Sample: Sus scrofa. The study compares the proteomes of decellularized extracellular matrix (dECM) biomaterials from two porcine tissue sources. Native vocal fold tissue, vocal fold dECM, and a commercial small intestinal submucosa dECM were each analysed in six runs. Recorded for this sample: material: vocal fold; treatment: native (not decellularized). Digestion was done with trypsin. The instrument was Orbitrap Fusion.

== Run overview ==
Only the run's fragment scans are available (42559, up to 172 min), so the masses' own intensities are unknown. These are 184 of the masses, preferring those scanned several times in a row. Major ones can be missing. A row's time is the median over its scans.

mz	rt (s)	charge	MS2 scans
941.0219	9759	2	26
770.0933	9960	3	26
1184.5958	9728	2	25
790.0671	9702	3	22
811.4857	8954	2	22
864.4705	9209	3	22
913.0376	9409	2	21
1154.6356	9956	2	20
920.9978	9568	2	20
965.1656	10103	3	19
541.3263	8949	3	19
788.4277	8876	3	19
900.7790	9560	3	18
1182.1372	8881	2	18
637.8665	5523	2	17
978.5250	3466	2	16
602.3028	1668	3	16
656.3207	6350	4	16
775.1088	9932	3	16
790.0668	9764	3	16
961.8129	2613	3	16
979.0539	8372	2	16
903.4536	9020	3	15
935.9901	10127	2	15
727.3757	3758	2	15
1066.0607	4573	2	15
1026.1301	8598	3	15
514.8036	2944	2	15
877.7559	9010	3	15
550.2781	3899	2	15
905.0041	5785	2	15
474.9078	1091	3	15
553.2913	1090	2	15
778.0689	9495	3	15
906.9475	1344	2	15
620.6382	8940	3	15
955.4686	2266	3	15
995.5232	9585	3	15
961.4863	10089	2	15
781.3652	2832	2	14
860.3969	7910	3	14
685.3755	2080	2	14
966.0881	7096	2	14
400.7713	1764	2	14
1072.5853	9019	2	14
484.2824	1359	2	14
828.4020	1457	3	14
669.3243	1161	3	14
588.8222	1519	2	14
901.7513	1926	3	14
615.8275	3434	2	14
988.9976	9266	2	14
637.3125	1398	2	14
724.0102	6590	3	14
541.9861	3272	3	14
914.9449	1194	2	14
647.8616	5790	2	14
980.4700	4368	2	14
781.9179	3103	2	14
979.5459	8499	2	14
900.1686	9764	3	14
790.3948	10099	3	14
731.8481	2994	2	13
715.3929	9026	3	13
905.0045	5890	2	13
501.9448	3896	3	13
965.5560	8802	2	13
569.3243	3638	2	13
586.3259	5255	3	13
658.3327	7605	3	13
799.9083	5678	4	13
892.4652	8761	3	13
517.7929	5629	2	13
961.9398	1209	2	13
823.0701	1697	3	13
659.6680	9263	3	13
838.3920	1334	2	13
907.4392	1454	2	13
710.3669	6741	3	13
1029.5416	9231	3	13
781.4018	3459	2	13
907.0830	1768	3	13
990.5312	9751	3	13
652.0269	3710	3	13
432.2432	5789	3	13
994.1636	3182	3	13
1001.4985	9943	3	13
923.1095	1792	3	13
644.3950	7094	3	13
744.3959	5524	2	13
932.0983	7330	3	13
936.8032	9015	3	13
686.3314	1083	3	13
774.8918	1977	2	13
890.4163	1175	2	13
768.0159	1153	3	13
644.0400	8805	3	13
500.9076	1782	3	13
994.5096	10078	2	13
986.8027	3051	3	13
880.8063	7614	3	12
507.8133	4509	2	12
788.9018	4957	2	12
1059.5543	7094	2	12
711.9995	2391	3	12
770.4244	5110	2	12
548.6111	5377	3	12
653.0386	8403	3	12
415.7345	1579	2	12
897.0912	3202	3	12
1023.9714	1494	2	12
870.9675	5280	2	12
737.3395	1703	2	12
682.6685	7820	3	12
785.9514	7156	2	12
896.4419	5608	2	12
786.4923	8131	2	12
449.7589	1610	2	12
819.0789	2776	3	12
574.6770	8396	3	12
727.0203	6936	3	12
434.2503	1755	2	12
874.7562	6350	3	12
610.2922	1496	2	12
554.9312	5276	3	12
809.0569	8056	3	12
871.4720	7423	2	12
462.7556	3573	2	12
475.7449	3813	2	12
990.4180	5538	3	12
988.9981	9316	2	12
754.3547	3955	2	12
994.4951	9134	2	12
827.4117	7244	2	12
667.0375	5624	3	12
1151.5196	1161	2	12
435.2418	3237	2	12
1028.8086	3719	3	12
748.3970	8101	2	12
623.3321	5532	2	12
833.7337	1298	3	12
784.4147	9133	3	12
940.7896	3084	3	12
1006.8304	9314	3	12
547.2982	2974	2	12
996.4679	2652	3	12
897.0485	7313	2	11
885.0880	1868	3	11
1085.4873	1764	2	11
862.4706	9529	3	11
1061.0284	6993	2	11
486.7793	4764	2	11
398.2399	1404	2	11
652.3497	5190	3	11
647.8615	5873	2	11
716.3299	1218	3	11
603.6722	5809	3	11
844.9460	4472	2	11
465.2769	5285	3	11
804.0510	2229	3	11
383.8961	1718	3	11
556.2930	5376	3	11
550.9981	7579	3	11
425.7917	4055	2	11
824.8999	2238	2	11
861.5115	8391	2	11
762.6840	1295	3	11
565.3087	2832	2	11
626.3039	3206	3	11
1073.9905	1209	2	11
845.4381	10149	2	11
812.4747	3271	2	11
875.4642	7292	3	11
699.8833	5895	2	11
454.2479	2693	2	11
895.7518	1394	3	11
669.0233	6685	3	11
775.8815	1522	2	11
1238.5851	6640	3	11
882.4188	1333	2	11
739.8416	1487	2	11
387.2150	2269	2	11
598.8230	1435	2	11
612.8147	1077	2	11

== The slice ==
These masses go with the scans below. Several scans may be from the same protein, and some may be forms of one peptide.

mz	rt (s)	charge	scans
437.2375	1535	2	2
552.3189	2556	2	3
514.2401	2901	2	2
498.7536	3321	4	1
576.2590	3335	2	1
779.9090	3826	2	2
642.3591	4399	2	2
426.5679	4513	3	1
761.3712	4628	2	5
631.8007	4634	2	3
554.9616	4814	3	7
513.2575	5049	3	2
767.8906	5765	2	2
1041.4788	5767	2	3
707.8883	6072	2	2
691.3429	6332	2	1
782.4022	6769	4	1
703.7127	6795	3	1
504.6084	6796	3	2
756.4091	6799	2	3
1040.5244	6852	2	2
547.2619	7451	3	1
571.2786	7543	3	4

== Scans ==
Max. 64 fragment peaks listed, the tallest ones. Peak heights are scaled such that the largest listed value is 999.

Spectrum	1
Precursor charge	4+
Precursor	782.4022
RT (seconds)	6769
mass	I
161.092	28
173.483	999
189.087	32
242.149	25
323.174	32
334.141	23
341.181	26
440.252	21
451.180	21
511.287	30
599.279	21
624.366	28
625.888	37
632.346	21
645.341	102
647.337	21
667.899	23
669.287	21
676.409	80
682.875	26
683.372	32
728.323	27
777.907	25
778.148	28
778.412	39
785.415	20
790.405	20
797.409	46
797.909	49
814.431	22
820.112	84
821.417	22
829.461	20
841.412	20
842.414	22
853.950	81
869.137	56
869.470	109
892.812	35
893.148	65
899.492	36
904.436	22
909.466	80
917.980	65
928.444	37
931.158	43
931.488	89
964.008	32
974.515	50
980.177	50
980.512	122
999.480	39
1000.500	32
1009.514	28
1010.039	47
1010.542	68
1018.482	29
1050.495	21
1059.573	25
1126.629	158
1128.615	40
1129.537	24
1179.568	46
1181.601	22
Proposed sequence: TSFDAFPDKVAIQLNDTHPSLAIPELMR
Posterior probability: 0.99
Protein: Alpha-1,4 glucan phosphorylase (A0A8D0SYG6)
Annotated peaks: 161.092 -> a2 | 189.087 -> b2 | 323.174 -> y5^2 | 334.141 -> internal FDA | 341.181 -> internal PDK | 440.252 -> internal PDKV | 451.180 -> b4 | 511.287 -> internal PDKVA | 632.346 -> y11^2 | 645.341 -> y5 | 669.287 -> b6 | 682.875 -> y12^2 | 683.372 -> y12^2 M+1 | 777.907 -> parent-18^4 | 778.148 -> parent-17^4 | 790.405 -> b22^3 | 797.409 -> y14^2 | 797.909 -> y14^2 M+1 | 820.112 -> y22^3 | 829.461 -> y7 | 853.950 -> y15^2 | 869.137 -> y23^3 | 869.470 -> y23^3 M+1 | 892.812 -> y24^3 | 893.148 -> y24^3 M+1 | 909.466 -> y16-17^2 | 917.980 -> y16^2 | 931.158 -> y25^3 | 931.488 -> y25^3 M+1 | 974.515 -> y17^2 | 980.177 -> y26^3 | 980.512 -> y26^3 M+1 | 1010.039 -> y18^2 | 1010.542 -> y18^2 M+1 | 1059.573 -> y19^2 | 1126.629 -> y10 | 1179.568 -> b11

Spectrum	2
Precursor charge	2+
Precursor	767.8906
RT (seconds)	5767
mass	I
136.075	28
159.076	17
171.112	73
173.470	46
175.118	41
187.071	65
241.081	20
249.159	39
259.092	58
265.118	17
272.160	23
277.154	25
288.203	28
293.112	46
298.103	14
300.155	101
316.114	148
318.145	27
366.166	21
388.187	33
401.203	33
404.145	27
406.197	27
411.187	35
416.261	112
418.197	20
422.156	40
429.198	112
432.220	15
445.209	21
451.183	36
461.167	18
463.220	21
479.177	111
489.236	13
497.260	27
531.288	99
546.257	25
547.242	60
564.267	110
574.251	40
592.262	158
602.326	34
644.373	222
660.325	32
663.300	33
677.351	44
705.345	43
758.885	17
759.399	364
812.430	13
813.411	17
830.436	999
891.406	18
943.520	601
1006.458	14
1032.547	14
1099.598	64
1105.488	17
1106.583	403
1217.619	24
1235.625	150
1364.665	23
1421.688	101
Proposed sequence: IGEEYIADLDQLR
Posterior probability: 0.99
Protein: Alpha-1,4 glucan phosphorylase (A0A8D0SYG6)
Annotated peaks: 136.075 -> Y immonium | 159.076 -> internal GE-28 | 171.112 -> b2 | 175.118 -> y1 | 187.071 -> internal GE | 241.081 -> internal EE-18 | 249.159 -> internal YI-28 | 259.092 -> internal EE | 265.118 -> internal EY-28 | 272.160 -> a3 | 277.154 -> internal YI | 288.203 -> y2 | 293.112 -> internal EY | 298.103 -> internal GEE-18 | 300.155 -> b3 | 316.114 -> internal GEE | 388.187 -> internal EYI-18 | 401.203 -> a4 | 404.145 -> internal EEY-18 | 406.197 -> internal EYI | 411.187 -> b4-18 | 416.261 -> y3 | 422.156 -> internal EEY | 429.198 -> b4 | 463.220 -> internal YIAD | 479.177 -> internal GEEY | 531.288 -> y4 | 564.267 -> a5 | 574.251 -> b5-18 | 592.262 -> b5 | 644.373 -> y5 | 677.351 -> a6 | 705.345 -> b6 | 758.885 -> parent-18^2 | 759.399 -> y6 | 812.430 -> y7-18 | 813.411 -> y7-17 | 830.436 -> y7 | 891.406 -> b8 | 943.520 -> y8 | 1106.583 -> y9 | 1217.619 -> y10-18 | 1235.625 -> y10 | 1364.665 -> y11 | 1421.688 -> y12

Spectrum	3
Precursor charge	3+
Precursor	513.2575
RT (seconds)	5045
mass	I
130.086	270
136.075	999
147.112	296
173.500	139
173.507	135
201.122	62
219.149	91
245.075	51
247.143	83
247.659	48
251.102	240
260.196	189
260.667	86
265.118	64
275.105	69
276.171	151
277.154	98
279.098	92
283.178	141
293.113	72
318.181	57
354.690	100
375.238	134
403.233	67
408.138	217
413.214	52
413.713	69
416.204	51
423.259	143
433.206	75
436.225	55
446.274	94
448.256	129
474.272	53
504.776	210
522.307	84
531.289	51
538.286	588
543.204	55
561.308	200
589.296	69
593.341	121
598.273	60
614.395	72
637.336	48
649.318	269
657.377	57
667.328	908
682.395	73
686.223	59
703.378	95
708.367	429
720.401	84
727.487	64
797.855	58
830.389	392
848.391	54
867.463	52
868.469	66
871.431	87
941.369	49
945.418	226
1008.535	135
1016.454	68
Proposed sequence: FKVFADYEDYIK
Posterior probability: 0.99
Protein: Alpha-1,4 glucan phosphorylase (A0A8D0SYG6)
Annotated peaks: 130.086 -> y1-17 | 136.075 -> Y immonium | 147.112 -> y1 | 219.149 -> internal VF-28 | 245.075 -> internal ED | 247.143 -> internal VF | 251.102 -> internal DY-28 | 260.196 -> y2 | 265.118 -> internal YE-28 | 276.171 -> b2 | 277.154 -> internal YI | 279.098 -> internal DY | 293.113 -> internal YE | 318.181 -> internal VFA | 354.690 -> b6^2 | 375.238 -> b3 | 408.138 -> internal DYE | 423.259 -> y3 | 433.206 -> internal VFAD | 446.274 -> internal KVFA | 522.307 -> b4 | 538.286 -> y4 | 593.341 -> b5 | 649.318 -> y5-18 | 667.328 -> y5 | 708.367 -> b6 | 830.389 -> y6 | 871.431 -> b7 | 945.418 -> y7 | 1016.454 -> y8

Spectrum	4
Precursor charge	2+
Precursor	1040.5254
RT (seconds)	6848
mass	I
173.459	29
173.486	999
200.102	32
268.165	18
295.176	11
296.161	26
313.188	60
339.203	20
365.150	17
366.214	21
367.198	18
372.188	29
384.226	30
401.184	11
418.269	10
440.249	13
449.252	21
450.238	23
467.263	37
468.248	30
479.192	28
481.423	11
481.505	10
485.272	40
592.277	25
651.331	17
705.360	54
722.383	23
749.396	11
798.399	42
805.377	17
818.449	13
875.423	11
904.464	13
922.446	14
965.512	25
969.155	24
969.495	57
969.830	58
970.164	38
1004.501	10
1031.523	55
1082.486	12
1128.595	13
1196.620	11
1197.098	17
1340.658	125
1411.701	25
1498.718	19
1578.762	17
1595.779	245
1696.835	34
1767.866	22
Proposed sequence: QALATPSAPYDFILLNC[+58.0055]GK
Posterior probability: 0.99
Protein: Myomesin-3 (MYOM3, A0A4X1VWS4)
Annotated peaks: 200.102 -> b2 | 295.176 -> b3-18 | 296.161 -> b3-17 | 313.188 -> b3 | 365.150 -> y3 | 366.214 -> b4-18 | 367.198 -> b4-17 | 384.226 -> b4 | 467.263 -> b5-18 | 468.248 -> b5-17 | 479.192 -> y4 | 485.272 -> b5 | 592.277 -> y5 | 705.360 -> y6 | 722.383 -> b8-18 | 798.399 -> y14^2 | 818.449 -> y7 | 875.423 -> y16-18^2 | 965.512 -> y8 | 1031.523 -> parent-18^2 | 1340.658 -> y11 | 1411.701 -> y12 | 1498.718 -> y13 | 1578.762 -> y14-17 | 1595.779 -> y14 | 1696.835 -> y15 | 1767.866 -> y16

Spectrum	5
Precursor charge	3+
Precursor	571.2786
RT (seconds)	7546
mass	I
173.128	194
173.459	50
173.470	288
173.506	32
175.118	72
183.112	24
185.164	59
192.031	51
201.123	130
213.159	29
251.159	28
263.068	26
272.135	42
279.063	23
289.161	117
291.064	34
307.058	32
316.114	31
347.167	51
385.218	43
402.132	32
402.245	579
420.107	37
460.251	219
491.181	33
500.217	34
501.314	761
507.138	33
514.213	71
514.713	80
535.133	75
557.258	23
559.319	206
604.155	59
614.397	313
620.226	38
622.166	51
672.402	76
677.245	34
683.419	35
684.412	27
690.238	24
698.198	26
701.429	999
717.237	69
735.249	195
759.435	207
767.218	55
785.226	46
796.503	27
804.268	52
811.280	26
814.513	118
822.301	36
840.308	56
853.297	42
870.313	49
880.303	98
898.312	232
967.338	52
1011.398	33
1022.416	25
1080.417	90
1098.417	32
Proposed sequence: unassigned

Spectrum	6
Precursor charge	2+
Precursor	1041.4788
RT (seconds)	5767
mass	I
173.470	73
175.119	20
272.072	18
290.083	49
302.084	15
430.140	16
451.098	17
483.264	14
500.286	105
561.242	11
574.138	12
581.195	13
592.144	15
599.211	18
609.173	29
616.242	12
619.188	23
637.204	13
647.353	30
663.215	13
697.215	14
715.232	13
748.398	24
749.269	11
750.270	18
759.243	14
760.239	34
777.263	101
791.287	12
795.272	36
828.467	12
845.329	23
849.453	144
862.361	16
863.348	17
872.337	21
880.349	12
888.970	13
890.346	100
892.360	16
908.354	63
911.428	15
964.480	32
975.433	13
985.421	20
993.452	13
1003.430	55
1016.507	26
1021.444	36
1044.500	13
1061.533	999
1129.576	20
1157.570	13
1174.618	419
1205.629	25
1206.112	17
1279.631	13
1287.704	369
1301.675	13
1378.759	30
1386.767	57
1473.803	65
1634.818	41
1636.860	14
Proposed sequence: GTC[+58.0055]QC[+58.0055]SVILPDTTFPVER
Posterior probability: 0.99
Protein: Olfactomedin 4 (A0A8D1XEM5)
Annotated peaks: 175.119 -> y1 | 290.083 -> internal C[+58.0055]Q | 302.084 -> b3-18 | 430.140 -> b4-18 | 451.098 -> internal C[+58.0055]QC[+58.0055] | 483.264 -> y4-17 | 500.286 -> y4 | 592.144 -> b5-17 | 609.173 -> b5 | 647.353 -> y5 | 748.398 -> y6 | 777.263 -> b7-18 | 795.272 -> b7 | 849.453 -> y7 | 890.346 -> b8-18 | 908.354 -> b8 | 964.480 -> y8 | 1003.430 -> b9-18 | 1021.444 -> b9 | 1044.500 -> y9-17 | 1061.533 -> y9 | 1174.618 -> y10 | 1287.704 -> y11 | 1386.767 -> y12 | 1473.803 -> y13 | 1634.818 -> y14

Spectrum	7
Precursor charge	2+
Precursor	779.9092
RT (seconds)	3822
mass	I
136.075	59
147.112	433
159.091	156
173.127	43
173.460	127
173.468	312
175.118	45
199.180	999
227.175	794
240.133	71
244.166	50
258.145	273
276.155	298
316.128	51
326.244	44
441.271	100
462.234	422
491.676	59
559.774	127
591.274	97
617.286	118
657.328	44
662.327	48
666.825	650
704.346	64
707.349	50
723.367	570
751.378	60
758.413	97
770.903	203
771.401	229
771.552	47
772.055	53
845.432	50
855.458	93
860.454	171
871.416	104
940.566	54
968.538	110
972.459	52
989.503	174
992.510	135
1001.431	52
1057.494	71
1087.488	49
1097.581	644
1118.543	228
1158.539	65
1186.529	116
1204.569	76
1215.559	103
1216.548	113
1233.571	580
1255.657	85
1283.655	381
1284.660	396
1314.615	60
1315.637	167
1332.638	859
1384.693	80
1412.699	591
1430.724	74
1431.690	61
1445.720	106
Proposed sequence: ILVDEERLEWEK
Posterior probability: 0.99
Protein: Alpha-1,4 glucan phosphorylase (A0A8D0SYG6)
Annotated peaks: 147.112 -> y1 | 159.091 -> W immonium | 199.180 -> a2 | 227.175 -> b2 | 258.145 -> y2-18 | 276.155 -> y2 | 316.128 -> internal EW | 326.244 -> b3 | 441.271 -> b4 | 462.234 -> y3 | 559.774 -> y8^2 | 591.274 -> y4 | 617.286 -> y9^2 | 666.825 -> y10^2 | 723.367 -> y11^2 | 770.903 -> parent-18^2 | 771.401 -> parent-17^2 | 855.458 -> b7 | 860.454 -> y6 | 968.538 -> b8 | 989.503 -> y7 | 1097.581 -> b9 | 1118.543 -> y8 | 1215.559 -> y9-18 | 1216.548 -> y9-17 | 1233.571 -> y9 | 1255.657 -> a10 | 1283.655 -> b10 | 1284.660 -> b10 M+1 | 1314.615 -> y10-18 | 1332.638 -> y10 | 1412.699 -> b11 | 1445.720 -> y11

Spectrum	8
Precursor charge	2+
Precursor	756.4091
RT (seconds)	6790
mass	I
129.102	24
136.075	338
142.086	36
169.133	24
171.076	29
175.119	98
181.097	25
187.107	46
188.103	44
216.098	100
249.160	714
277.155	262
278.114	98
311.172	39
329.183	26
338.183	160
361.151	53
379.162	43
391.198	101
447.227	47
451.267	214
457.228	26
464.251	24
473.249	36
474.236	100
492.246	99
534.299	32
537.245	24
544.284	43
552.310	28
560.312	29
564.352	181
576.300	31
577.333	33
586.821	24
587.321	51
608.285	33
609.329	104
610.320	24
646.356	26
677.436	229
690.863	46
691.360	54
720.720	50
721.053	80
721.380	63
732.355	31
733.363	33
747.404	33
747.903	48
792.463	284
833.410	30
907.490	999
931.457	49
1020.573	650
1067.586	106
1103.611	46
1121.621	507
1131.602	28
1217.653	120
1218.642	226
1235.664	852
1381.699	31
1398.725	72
Proposed sequence: LYNTLDDLLLYR
Posterior probability: 0.99
Protein: Olfactomedin 4 (A0A8D1XEM5)
Annotated peaks: 136.075 -> Y immonium | 175.119 -> y1 | 188.103 -> internal NT-28 | 216.098 -> internal NT | 249.160 -> a2 | 277.155 -> b2 | 278.114 -> internal YN | 311.172 -> internal NTL-18 | 329.183 -> internal NTL | 338.183 -> y2 | 361.151 -> internal YNT-18 | 379.162 -> internal YNT | 391.198 -> b3 | 451.267 -> y3 | 457.228 -> internal LDDL | 464.251 -> a4 | 474.236 -> b4-18 | 492.246 -> b4 | 552.310 -> y9-18^2 | 564.352 -> y4 | 587.321 -> b5-18 | 609.329 -> y10-18^2 | 677.436 -> y5 | 690.863 -> y11-18^2 | 691.360 -> y11-17^2 | 747.404 -> parent-18^2 | 747.903 -> parent-17^2 | 792.463 -> y6 | 907.490 -> y7 | 1020.573 -> y8 | 1103.611 -> y9-18 | 1121.621 -> y9 | 1217.653 -> y10-18 | 1218.642 -> y10-17 | 1235.664 -> y10 | 1381.699 -> y11-17 | 1398.725 -> y11

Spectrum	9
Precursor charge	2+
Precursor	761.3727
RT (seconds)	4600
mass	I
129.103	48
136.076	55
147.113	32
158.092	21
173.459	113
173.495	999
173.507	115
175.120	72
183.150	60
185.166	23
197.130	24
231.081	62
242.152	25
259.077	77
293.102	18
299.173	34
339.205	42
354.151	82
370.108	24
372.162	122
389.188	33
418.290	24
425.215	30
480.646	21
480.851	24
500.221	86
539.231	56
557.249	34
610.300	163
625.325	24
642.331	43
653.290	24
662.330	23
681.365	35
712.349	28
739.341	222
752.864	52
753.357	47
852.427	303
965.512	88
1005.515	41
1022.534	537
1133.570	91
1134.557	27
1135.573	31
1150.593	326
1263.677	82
Proposed sequence: C[+58.0055]PIQGLIEGQSYR
Posterior probability: 0.99
Protein: Myomesin-3 (MYOM3, A0A4X1VWS4)
Annotated peaks: 136.076 -> Y immonium | 158.092 -> y1-17 | 175.120 -> y1 | 231.081 -> a2 | 242.152 -> internal IQ | 259.077 -> b2 | 299.173 -> internal IQG | 339.205 -> internal PIQ | 354.151 -> b3-18 | 372.162 -> b3 | 425.215 -> y3 | 500.221 -> b4 | 539.231 -> b5-18 | 557.249 -> b5 | 610.300 -> y5 | 739.341 -> y6 | 752.864 -> parent-17^2 | 852.427 -> y7 | 965.512 -> y8 | 1005.515 -> y9-17 | 1022.534 -> y9 | 1133.570 -> y10-17 | 1150.593 -> y10 | 1263.677 -> y11

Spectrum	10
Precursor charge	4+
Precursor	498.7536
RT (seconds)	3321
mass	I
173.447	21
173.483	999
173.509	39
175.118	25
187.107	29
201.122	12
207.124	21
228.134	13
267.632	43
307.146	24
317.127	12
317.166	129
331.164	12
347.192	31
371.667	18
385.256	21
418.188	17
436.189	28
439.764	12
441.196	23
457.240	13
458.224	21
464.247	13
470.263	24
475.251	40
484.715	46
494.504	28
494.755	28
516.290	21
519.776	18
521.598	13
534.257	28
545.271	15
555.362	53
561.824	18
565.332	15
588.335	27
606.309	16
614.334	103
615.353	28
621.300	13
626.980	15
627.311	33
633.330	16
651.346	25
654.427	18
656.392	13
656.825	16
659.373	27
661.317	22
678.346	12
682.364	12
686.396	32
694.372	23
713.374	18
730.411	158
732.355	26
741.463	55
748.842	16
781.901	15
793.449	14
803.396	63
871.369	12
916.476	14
Proposed sequence: INMAHLC[+58.0055]IAGSHAVNGVAR
Posterior probability: 0.90
Protein: Alpha-1,4 glucan phosphorylase (A0A8D0SYG6)
Annotated peaks: 175.118 -> y1 | 228.134 -> b2 | 475.251 -> y10-18^2 | 494.504 -> parent-17^4 | 494.755 -> parent-17^4 M+1 | 516.290 -> y5 | 519.776 -> y11^2 | 521.598 -> y15^3 | 545.271 -> y16^3 | 615.353 -> y6 | 626.980 -> y18^3 | 627.311 -> y18^3 M+1 | 656.825 -> y13^2 | 686.396 -> y7 | 713.374 -> y14^2 | 781.901 -> y15^2

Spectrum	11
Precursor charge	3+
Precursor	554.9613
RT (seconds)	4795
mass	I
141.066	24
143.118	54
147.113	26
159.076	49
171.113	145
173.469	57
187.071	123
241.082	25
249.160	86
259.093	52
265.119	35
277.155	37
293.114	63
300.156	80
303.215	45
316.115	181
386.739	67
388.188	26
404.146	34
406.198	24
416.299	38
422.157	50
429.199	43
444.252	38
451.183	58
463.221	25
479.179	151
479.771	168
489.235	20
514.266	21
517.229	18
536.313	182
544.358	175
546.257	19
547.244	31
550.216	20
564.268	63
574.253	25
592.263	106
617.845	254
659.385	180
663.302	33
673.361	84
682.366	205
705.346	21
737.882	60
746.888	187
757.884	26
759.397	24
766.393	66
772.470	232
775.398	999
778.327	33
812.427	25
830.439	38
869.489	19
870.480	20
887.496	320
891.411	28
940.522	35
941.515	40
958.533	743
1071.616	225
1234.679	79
Relative to scan 2, the neutral mass is about 128.10 Da heavier. Recurring here: scan 2's b2, b3, b4, b5, b6 and b8. Moved by the same mass: scan 2's y1 to 303.215 (y2 here), y2 to 416.299 (y3 here), y3 to 544.358 (y4 here), y4 to 659.385 (y5 here), y5 to 772.470 (y6 here).
Proposed sequence: IGEEYIADLDQLRK
Posterior probability: 0.99
Protein: Alpha-1,4 glucan phosphorylase (A0A8D0SYG6)
Annotated peaks: 143.118 -> a2 | 147.113 -> y1 | 159.076 -> internal GE-28 | 171.113 -> b2 | 187.071 -> internal GE | 241.082 -> internal EE-18 | 249.160 -> internal YI-28 | 259.093 -> internal EE | 265.119 -> internal EY-28 | 277.155 -> internal YI | 293.114 -> internal EY | 300.156 -> b3 | 303.215 -> y2 | 316.115 -> internal GEE | 386.739 -> y6^2 | 388.188 -> internal EYI-18 | 404.146 -> internal EEY-18 | 406.198 -> internal EYI | 416.299 -> y3 | 422.157 -> internal EEY | 429.199 -> b4 | 444.252 -> y7^2 | 463.221 -> internal YIAD | 479.179 -> internal GEEY | 479.771 -> y8^2 | 536.313 -> y9^2 | 544.358 -> y4 | 564.268 -> a5 | 574.253 -> b5-18 | 592.263 -> b5 | 617.845 -> y10^2 | 659.385 -> y5 | 673.361 -> y11-18^2 | 682.366 -> y11^2 | 705.346 -> b6 | 737.882 -> y12-18^2 | 746.888 -> y12^2 | 766.393 -> y13-18^2 | 772.470 -> y6 | 775.398 -> y13^2 | 869.489 -> y7-18 | 887.496 -> y7 | 891.411 -> b8 | 940.522 -> y8-18 | 941.515 -> y8-17 | 958.533 -> y8 | 1071.616 -> y9 | 1234.679 -> y10

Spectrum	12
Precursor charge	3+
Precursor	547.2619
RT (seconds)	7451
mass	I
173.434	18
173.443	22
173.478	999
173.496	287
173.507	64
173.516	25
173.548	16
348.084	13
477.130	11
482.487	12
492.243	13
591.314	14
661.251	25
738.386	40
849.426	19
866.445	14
Proposed sequence: C[+58.0055]GEEIAIQFVDMVK
Posterior probability: 0.90
Protein: D-3-phosphoglycerate dehydrogenase (PHGDH, A5GFY8)
Annotated peaks: 348.084 -> b3 | 477.130 -> b4 | 492.243 -> y4 | 591.314 -> y5 | 661.251 -> b6 | 738.386 -> y6 | 849.426 -> y7-17 | 866.445 -> y7

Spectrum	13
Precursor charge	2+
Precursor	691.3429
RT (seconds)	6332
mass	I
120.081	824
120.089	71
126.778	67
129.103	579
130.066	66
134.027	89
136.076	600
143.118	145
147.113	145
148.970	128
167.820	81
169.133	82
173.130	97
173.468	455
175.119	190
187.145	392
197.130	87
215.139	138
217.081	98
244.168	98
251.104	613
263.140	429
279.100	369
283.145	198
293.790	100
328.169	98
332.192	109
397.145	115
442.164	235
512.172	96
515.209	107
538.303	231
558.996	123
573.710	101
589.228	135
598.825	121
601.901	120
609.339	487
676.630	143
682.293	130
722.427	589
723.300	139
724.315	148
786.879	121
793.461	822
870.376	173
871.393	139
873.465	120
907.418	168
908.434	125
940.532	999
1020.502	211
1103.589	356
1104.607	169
Proposed sequence: DYYFALAYTVR
Posterior probability: 0.99
Protein: Alpha-1,4 glucan phosphorylase (A0A8D0SYG6)
Annotated peaks: 120.081 -> F immonium | 136.076 -> Y immonium | 175.119 -> y1 | 251.104 -> a2 | 279.100 -> b2 | 442.164 -> b3 | 538.303 -> y4 | 589.228 -> b4 | 609.339 -> y5 | 722.427 -> y6 | 793.461 -> y7 | 940.532 -> y8 | 1103.589 -> y9

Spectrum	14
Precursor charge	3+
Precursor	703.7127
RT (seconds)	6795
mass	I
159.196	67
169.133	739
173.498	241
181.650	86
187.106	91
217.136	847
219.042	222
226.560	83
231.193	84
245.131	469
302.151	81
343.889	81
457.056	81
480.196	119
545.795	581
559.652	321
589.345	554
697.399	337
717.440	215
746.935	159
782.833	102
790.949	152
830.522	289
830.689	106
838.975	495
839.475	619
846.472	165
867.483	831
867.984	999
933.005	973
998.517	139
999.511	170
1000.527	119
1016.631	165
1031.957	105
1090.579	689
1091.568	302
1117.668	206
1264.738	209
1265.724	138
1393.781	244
Proposed sequence: LMMGPSVEFTSVLKPVFAR
Posterior probability: 0.99
Protein: Myomesin-3 (MYOM3, A0A4X1VWS4)
Annotated peaks: 187.106 -> internal SV | 217.136 -> a2 | 245.131 -> b2 | 589.345 -> y5 | 697.399 -> y12^2 | 717.440 -> y6 | 746.935 -> y13^2 | 830.522 -> y7 | 838.975 -> y15^2 | 839.475 -> y15^2 M+1 | 867.483 -> y16^2 | 867.984 -> y16^2 M+1 | 933.005 -> y17^2 | 998.517 -> y18^2 | 1016.631 -> y9 | 1117.668 -> y10 | 1264.738 -> y11 | 1393.781 -> y12

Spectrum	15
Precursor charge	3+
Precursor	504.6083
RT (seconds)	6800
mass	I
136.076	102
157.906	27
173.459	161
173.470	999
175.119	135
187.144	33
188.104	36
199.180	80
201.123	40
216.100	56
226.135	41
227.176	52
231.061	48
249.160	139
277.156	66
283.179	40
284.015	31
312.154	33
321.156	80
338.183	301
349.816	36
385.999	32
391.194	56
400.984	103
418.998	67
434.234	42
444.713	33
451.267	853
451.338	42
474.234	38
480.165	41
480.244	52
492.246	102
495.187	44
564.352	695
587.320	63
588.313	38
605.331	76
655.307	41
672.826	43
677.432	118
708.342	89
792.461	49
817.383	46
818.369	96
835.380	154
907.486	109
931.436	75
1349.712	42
Same neutral mass as scan 8, at another charge and at about the same time. The peaks in common include that scan's b4, y1, y2, y3, y4, y5, y6 and y7.
Proposed sequence: LYNTLDDLLLYR
Posterior probability: 0.99
Protein: Olfactomedin 4 (A0A8D1XEM5)
Annotated peaks: 136.076 -> Y immonium | 175.119 -> y1 | 188.104 -> internal NT-28 | 199.180 -> internal LL-28 | 216.100 -> internal NT | 226.135 -> y3^2 | 227.176 -> internal LL | 231.061 -> internal DD | 249.160 -> a2 | 277.156 -> b2 | 321.156 -> y2-17 | 338.183 -> y2 | 391.194 -> b3 | 434.234 -> y3-17 | 451.267 -> y3 | 474.234 -> b4-18 | 492.246 -> b4 | 564.352 -> y4 | 587.320 -> b5-18 | 588.313 -> b5-17 | 605.331 -> b5 | 677.432 -> y5 | 792.461 -> y6 | 817.383 -> b7-18 | 818.369 -> b7-17 | 835.380 -> b7 | 907.486 -> y7 | 931.436 -> b8-17

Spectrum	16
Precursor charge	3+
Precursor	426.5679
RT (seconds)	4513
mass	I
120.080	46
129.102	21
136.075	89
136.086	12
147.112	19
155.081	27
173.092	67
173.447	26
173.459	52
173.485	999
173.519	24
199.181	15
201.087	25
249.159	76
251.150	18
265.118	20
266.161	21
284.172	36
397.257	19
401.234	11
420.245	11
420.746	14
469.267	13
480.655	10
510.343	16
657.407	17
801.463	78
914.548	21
Proposed sequence: AEYLGSFLLHK
Posterior probability: 0.99
Protein: Long-chain-fatty-acid--CoA ligase (ACSL5, A0A8D1ET86)
Annotated peaks: 120.080 -> F immonium | 129.102 -> y1-18 | 136.075 -> Y immonium | 147.112 -> y1 | 173.092 -> a2 | 201.087 -> b2 | 266.161 -> y2-18 | 284.172 -> y2 | 397.257 -> y3 | 401.234 -> y7^2 | 510.343 -> y4 | 657.407 -> y5 | 801.463 -> y7 | 914.548 -> y8

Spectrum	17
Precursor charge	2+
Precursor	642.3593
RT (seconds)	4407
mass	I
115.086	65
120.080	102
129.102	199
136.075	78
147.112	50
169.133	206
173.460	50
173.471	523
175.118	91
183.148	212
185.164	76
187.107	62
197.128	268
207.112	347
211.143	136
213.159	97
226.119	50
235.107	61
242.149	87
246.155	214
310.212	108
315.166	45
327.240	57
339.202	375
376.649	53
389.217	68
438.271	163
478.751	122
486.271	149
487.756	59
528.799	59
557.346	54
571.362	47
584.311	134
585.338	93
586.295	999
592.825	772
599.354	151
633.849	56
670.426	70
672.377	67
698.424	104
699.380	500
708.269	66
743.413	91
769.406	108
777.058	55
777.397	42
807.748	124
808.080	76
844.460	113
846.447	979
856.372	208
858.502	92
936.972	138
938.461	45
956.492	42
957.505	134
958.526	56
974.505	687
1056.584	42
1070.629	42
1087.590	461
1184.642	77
Proposed sequence: VPLQFLPNEAR
Posterior probability: 0.99
Protein: NADH dehydrogenase [ubiquinone] 1 subunit C2 (NDUFC2, A0A4X1UCN9)
Annotated peaks: 120.080 -> F immonium | 169.133 -> a2 | 175.118 -> y1 | 183.148 -> internal PL-28 | 197.128 -> b2 | 211.143 -> internal PL | 242.149 -> internal LQ | 246.155 -> y2 | 310.212 -> b3 | 339.202 -> internal PLQ | 389.217 -> internal LQF | 438.271 -> b4 | 478.751 -> y8-18^2 | 486.271 -> internal PLQF | 487.756 -> y8^2 | 557.346 -> a5 | 584.311 -> y10-17^2 | 585.338 -> b5 | 586.295 -> y5 | 592.825 -> y10^2 | 599.354 -> internal PLQFL | 633.849 -> parent-17^2 | 670.426 -> a6 | 698.424 -> b6 | 699.380 -> y6 | 846.447 -> y7 | 956.492 -> y8-18 | 974.505 -> y8 | 1087.590 -> y9 | 1184.642 -> y10

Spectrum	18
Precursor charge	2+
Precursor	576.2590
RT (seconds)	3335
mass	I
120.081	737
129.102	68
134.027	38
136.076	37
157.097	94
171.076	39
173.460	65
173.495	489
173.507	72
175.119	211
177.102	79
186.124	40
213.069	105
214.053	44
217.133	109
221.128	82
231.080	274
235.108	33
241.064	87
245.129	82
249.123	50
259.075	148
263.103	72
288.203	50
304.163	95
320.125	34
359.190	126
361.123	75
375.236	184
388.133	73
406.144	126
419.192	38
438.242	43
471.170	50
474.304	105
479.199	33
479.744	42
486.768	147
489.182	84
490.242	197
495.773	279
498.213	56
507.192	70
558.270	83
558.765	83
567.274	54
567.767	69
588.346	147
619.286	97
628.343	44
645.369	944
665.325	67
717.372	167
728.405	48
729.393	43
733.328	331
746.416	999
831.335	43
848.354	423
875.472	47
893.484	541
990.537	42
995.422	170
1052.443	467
Proposed sequence: VGFDNEWER
Posterior probability: 0.99
Protein: Myomesin-3 (MYOM3, A0A4X1VWS4)
Annotated peaks: 120.081 -> F immonium | 129.102 -> a2 | 157.097 -> b2 | 175.119 -> y1 | 304.163 -> b3 | 320.125 -> internal GFD | 419.192 -> b4 | 490.242 -> y3 | 498.213 -> y7^2 | 619.286 -> y4 | 733.328 -> y5 | 831.335 -> b7-17 | 848.354 -> b7 | 995.422 -> y7 | 1052.443 -> y8
Probably mixed in: C[+58.0055]PFTGNVSIR, 2+, precursor 576.28. Ions: 259.075 -> b2 | 288.203 -> y2 | 375.236 -> y3 | 406.144 -> b3 | 474.304 -> y4 | 507.192 -> b4 | 588.346 -> y5 | 645.369 -> y6 | 746.416 -> y7 | 893.484 -> y8 | 990.537 -> y9

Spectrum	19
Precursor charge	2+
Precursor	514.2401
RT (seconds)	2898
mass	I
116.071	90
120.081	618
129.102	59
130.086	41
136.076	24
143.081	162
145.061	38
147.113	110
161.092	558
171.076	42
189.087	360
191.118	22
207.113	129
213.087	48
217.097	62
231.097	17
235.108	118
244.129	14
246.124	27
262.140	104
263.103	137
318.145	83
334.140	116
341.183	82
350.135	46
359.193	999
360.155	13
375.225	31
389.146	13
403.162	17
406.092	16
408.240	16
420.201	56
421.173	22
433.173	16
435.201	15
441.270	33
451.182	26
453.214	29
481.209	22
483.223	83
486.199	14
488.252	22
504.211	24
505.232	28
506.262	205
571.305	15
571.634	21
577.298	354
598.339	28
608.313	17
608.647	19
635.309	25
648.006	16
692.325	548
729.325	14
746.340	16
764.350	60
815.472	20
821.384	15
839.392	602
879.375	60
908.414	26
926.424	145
Proposed sequence: TSFDAFPDK
Posterior probability: 0.99
Protein: Alpha-1,4 glucan phosphorylase (A0A8D0SYG6)
Annotated peaks: 120.081 -> F immonium | 129.102 -> y1-18 | 130.086 -> y1-17 | 147.113 -> y1 | 161.092 -> a2 | 171.076 -> b2-18 | 189.087 -> b2 | 207.113 -> internal SF-28 | 213.087 -> internal PD | 217.097 -> internal SF-18 | 235.108 -> internal SF | 244.129 -> y2-18 | 262.140 -> y2 | 263.103 -> internal FD | 318.145 -> b3-18 | 334.140 -> internal FDA | 341.183 -> y3-18 | 350.135 -> internal SFD | 359.193 -> y3 | 360.155 -> internal FPD | 420.201 -> y7^2 | 421.173 -> internal SFDA | 433.173 -> b4-18 | 451.182 -> b4 | 481.209 -> internal FDAF | 488.252 -> y4-18 | 504.211 -> b5-18 | 505.232 -> parent-18^2 | 506.262 -> y4 | 577.298 -> y5 | 692.325 -> y6 | 821.384 -> y7-18 | 839.392 -> y7 | 908.414 -> y8-18 | 926.424 -> y8

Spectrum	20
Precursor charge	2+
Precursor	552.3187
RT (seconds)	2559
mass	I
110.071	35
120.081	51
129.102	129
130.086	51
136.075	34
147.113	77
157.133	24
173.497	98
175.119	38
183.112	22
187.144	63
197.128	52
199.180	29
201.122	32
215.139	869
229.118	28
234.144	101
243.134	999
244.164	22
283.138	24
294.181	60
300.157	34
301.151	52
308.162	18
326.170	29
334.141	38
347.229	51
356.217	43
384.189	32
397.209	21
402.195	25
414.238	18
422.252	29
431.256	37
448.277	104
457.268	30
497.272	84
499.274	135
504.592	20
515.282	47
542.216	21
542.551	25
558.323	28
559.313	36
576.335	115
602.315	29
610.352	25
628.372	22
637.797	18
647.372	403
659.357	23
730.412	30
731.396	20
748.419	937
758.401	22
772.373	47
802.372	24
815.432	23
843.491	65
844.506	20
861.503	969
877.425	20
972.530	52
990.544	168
Proposed sequence: LEITAQTISK
Posterior probability: 0.99
Protein: Olfactomedin 4 (A0A8D1XEM5)
Annotated peaks: 129.102 -> y1-18 | 130.086 -> y1-17 | 147.113 -> y1 | 183.112 -> internal IS-18 | 201.122 -> internal IS | 215.139 -> a2 | 234.144 -> y2 | 243.134 -> b2 | 283.138 -> internal TAQ-18 | 301.151 -> internal TAQ | 347.229 -> y3 | 356.217 -> b3 | 402.195 -> internal TAQT | 422.252 -> y8-18^2 | 431.256 -> y8^2 | 448.277 -> y4 | 457.268 -> b4 | 558.323 -> y5-18 | 559.313 -> y5-17 | 576.335 -> y5 | 647.372 -> y6 | 730.412 -> y7-18 | 731.396 -> y7-17 | 748.419 -> y7 | 843.491 -> y8-18 | 861.503 -> y8 | 972.530 -> y9-18 | 990.544 -> y9

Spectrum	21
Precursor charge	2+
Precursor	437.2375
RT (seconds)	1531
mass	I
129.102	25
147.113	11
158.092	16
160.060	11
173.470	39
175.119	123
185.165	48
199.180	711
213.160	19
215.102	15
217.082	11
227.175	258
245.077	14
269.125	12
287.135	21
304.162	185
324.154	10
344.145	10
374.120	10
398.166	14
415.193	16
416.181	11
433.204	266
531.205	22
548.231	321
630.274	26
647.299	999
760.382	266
Relative to scan 7, the neutral mass is about 685.34 Da lighter. Recurring here: scan 7's b2. Moved by the same mass, divided by the ion's charge: scan 7's y7 to 304.162 (y2 here), y8 to 433.204 (y3 here), y9 to 548.231 (y4 here), y10 to 647.299 (y5 here), y10^2 to 324.154 (y5^2 here).
Proposed sequence: ILVDEER
Posterior probability: 0.99
Protein: Alpha-1,4 glucan phosphorylase (A0A8D0SYG6)
Annotated peaks: 158.092 -> y1-17 | 175.119 -> y1 | 185.165 -> internal LV-28 | 199.180 -> a2 | 213.160 -> internal LV | 215.102 -> internal VD | 217.082 -> internal DE-28 | 227.175 -> b2 | 245.077 -> internal DE | 287.135 -> y2-17 | 304.162 -> y2 | 324.154 -> y5^2 | 344.145 -> internal VDE | 374.120 -> internal DEE | 415.193 -> y3-18 | 416.181 -> y3-17 | 433.204 -> y3 | 531.205 -> y4-17 | 548.231 -> y4 | 630.274 -> y5-17 | 647.299 -> y5 | 760.382 -> y6

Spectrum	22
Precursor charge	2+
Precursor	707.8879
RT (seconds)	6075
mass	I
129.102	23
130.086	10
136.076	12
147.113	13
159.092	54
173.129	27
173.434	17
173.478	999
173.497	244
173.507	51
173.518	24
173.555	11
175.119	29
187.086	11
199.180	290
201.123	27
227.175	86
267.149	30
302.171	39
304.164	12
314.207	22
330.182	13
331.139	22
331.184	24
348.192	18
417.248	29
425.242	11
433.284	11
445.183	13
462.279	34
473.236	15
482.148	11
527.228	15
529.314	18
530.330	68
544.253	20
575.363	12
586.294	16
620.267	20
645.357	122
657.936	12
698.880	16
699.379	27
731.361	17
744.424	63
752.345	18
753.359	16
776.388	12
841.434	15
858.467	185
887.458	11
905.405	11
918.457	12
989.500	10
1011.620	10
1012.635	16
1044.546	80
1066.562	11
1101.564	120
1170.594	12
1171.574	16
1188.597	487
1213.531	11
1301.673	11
Proposed sequence: LISGWNVDILER
Posterior probability: 0.99
Protein: Myomesin-3 (MYOM3, A0A4X1VWS4)
Annotated peaks: 159.092 -> W immonium | 173.129 -> internal IS-28 | 175.119 -> y1 | 199.180 -> a2 | 201.123 -> internal IS | 227.175 -> b2 | 304.164 -> y2 | 314.207 -> b3 | 331.139 -> internal SGW | 417.248 -> y3 | 445.183 -> internal SGWN | 530.330 -> y4 | 586.294 -> y10-17^2 | 645.357 -> y5 | 698.880 -> parent-18^2 | 699.379 -> parent-17^2 | 744.424 -> y6 | 841.434 -> y7-17 | 858.467 -> y7 | 1044.546 -> y8 | 1101.564 -> y9 | 1170.594 -> y10-18 | 1171.574 -> y10-17 | 1188.597 -> y10 | 1301.673 -> y11

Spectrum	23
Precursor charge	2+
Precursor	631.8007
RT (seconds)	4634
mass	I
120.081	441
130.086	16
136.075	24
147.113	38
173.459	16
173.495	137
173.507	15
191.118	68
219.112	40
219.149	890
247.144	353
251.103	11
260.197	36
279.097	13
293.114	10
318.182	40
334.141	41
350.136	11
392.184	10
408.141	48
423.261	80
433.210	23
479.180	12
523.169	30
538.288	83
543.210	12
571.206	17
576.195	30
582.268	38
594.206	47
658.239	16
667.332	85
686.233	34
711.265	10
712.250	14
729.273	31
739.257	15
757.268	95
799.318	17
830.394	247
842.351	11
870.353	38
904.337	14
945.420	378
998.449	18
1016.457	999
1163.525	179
Against scan 3, this peptide measures about 275.16 Da lighter. The peaks in common include that scan's y1, y2, y3, y4, y5, y6, y7 and y8. Shifted by that mass: that scan's b4 to 247.144 (b2 here), b5 to 318.182 (b3 here), b6 to 433.210 (b4 here).
Proposed sequence: VFADYEDYIK
Posterior probability: 0.99
Protein: Alpha-1,4 glucan phosphorylase (A0A8D0SYG6)
Annotated peaks: 120.081 -> F immonium | 130.086 -> y1-17 | 136.075 -> Y immonium | 147.113 -> y1 | 191.118 -> internal FA-28 | 219.112 -> internal FA | 219.149 -> a2 | 247.144 -> b2 | 251.103 -> internal DY-28 | 260.197 -> y2 | 279.097 -> internal DY | 293.114 -> internal YE | 318.182 -> b3 | 334.141 -> internal FAD | 350.136 -> internal ADY | 392.184 -> internal DYI | 408.141 -> internal DYE | 423.261 -> y3 | 433.210 -> b4 | 479.180 -> internal ADYE | 523.169 -> internal DYED | 538.288 -> y4 | 571.206 -> internal YEDY | 582.268 -> y9^2 | 667.332 -> y5 | 830.394 -> y6 | 945.420 -> y7 | 998.449 -> y8-18 | 1016.457 -> y8 | 1163.525 -> y9

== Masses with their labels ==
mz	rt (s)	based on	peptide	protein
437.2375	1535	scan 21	ILVDEER	Alpha-1,4 glucan phosphorylase (A0A8D0SYG6)
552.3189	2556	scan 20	LEITAQTISK	Olfactomedin 4 (A0A8D1XEM5)
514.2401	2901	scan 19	TSFDAFPDK	Alpha-1,4 glucan phosphorylase (A0A8D0SYG6)
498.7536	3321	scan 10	INMAHLC[+58.0055]IAGSHAVNGVAR	Alpha-1,4 glucan phosphorylase (A0A8D0SYG6)
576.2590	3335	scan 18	VGFDNEWER	MYOM3
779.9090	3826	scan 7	ILVDEERLEWEK	Alpha-1,4 glucan phosphorylase (A0A8D0SYG6)
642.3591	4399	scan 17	VPLQFLPNEAR	NDUFC2
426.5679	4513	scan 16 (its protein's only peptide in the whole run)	AEYLGSFLLHK	ACSL5 (rests on one peptide)
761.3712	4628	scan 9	C[+58.0055]PIQGLIEGQSYR	MYOM3
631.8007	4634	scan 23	VFADYEDYIK	Alpha-1,4 glucan phosphorylase (A0A8D0SYG6)
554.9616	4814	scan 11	IGEEYIADLDQLRK	Alpha-1,4 glucan phosphorylase (A0A8D0SYG6)
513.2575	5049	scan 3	FKVFADYEDYIK	Alpha-1,4 glucan phosphorylase (A0A8D0SYG6)
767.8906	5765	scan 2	IGEEYIADLDQLR	Alpha-1,4 glucan phosphorylase (A0A8D0SYG6)
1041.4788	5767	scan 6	GTC[+58.0055]QC[+58.0055]SVILPDTTFPVER	Olfactomedin 4 (A0A8D1XEM5)
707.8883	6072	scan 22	LISGWNVDILER	MYOM3
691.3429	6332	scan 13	DYYFALAYTVR	Alpha-1,4 glucan phosphorylase (A0A8D0SYG6)
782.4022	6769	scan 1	TSFDAFPDKVAIQLNDTHPSLAIPELMR	Alpha-1,4 glucan phosphorylase (A0A8D0SYG6)
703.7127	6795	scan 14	LMMGPSVEFTSVLKPVFAR	MYOM3
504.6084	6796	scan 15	LYNTLDDLLLYR	Olfactomedin 4 (A0A8D1XEM5)
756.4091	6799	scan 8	LYNTLDDLLLYR	Olfactomedin 4 (A0A8D1XEM5)
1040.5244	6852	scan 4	QALATPSAPYDFILLNC[+58.0055]GK	MYOM3
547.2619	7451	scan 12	C[+58.0055]GEEIAIQFVDMVK	PHGDH
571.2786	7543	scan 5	unknown	-

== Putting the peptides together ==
- Scans 1, 2, 3, 7, 10, 11, 13, 19, 21 and 23: 10 peptides of Alpha-1,4 glucan phosphorylase (A0A8D0SYG6). These scans cover residues 57-67, 331-370, 446-464, 514-527 and 778-789 of its 848 residues.
- Scans 4, 9, 14, 18 and 22: 5 peptides of Myomesin-3 (MYOM3, A0A4X1VWS4). These scans cover residues 102-110, 265-283, 433-445, 697-715 and 1010-1021 of its 1464 residues.
- Scans 6, 8, 15 and 20: 3 peptides of Olfactomedin 4 (A0A8D1XEM5). These scans cover residues 62-79, 83-92 and 285-296 of its 488 residues.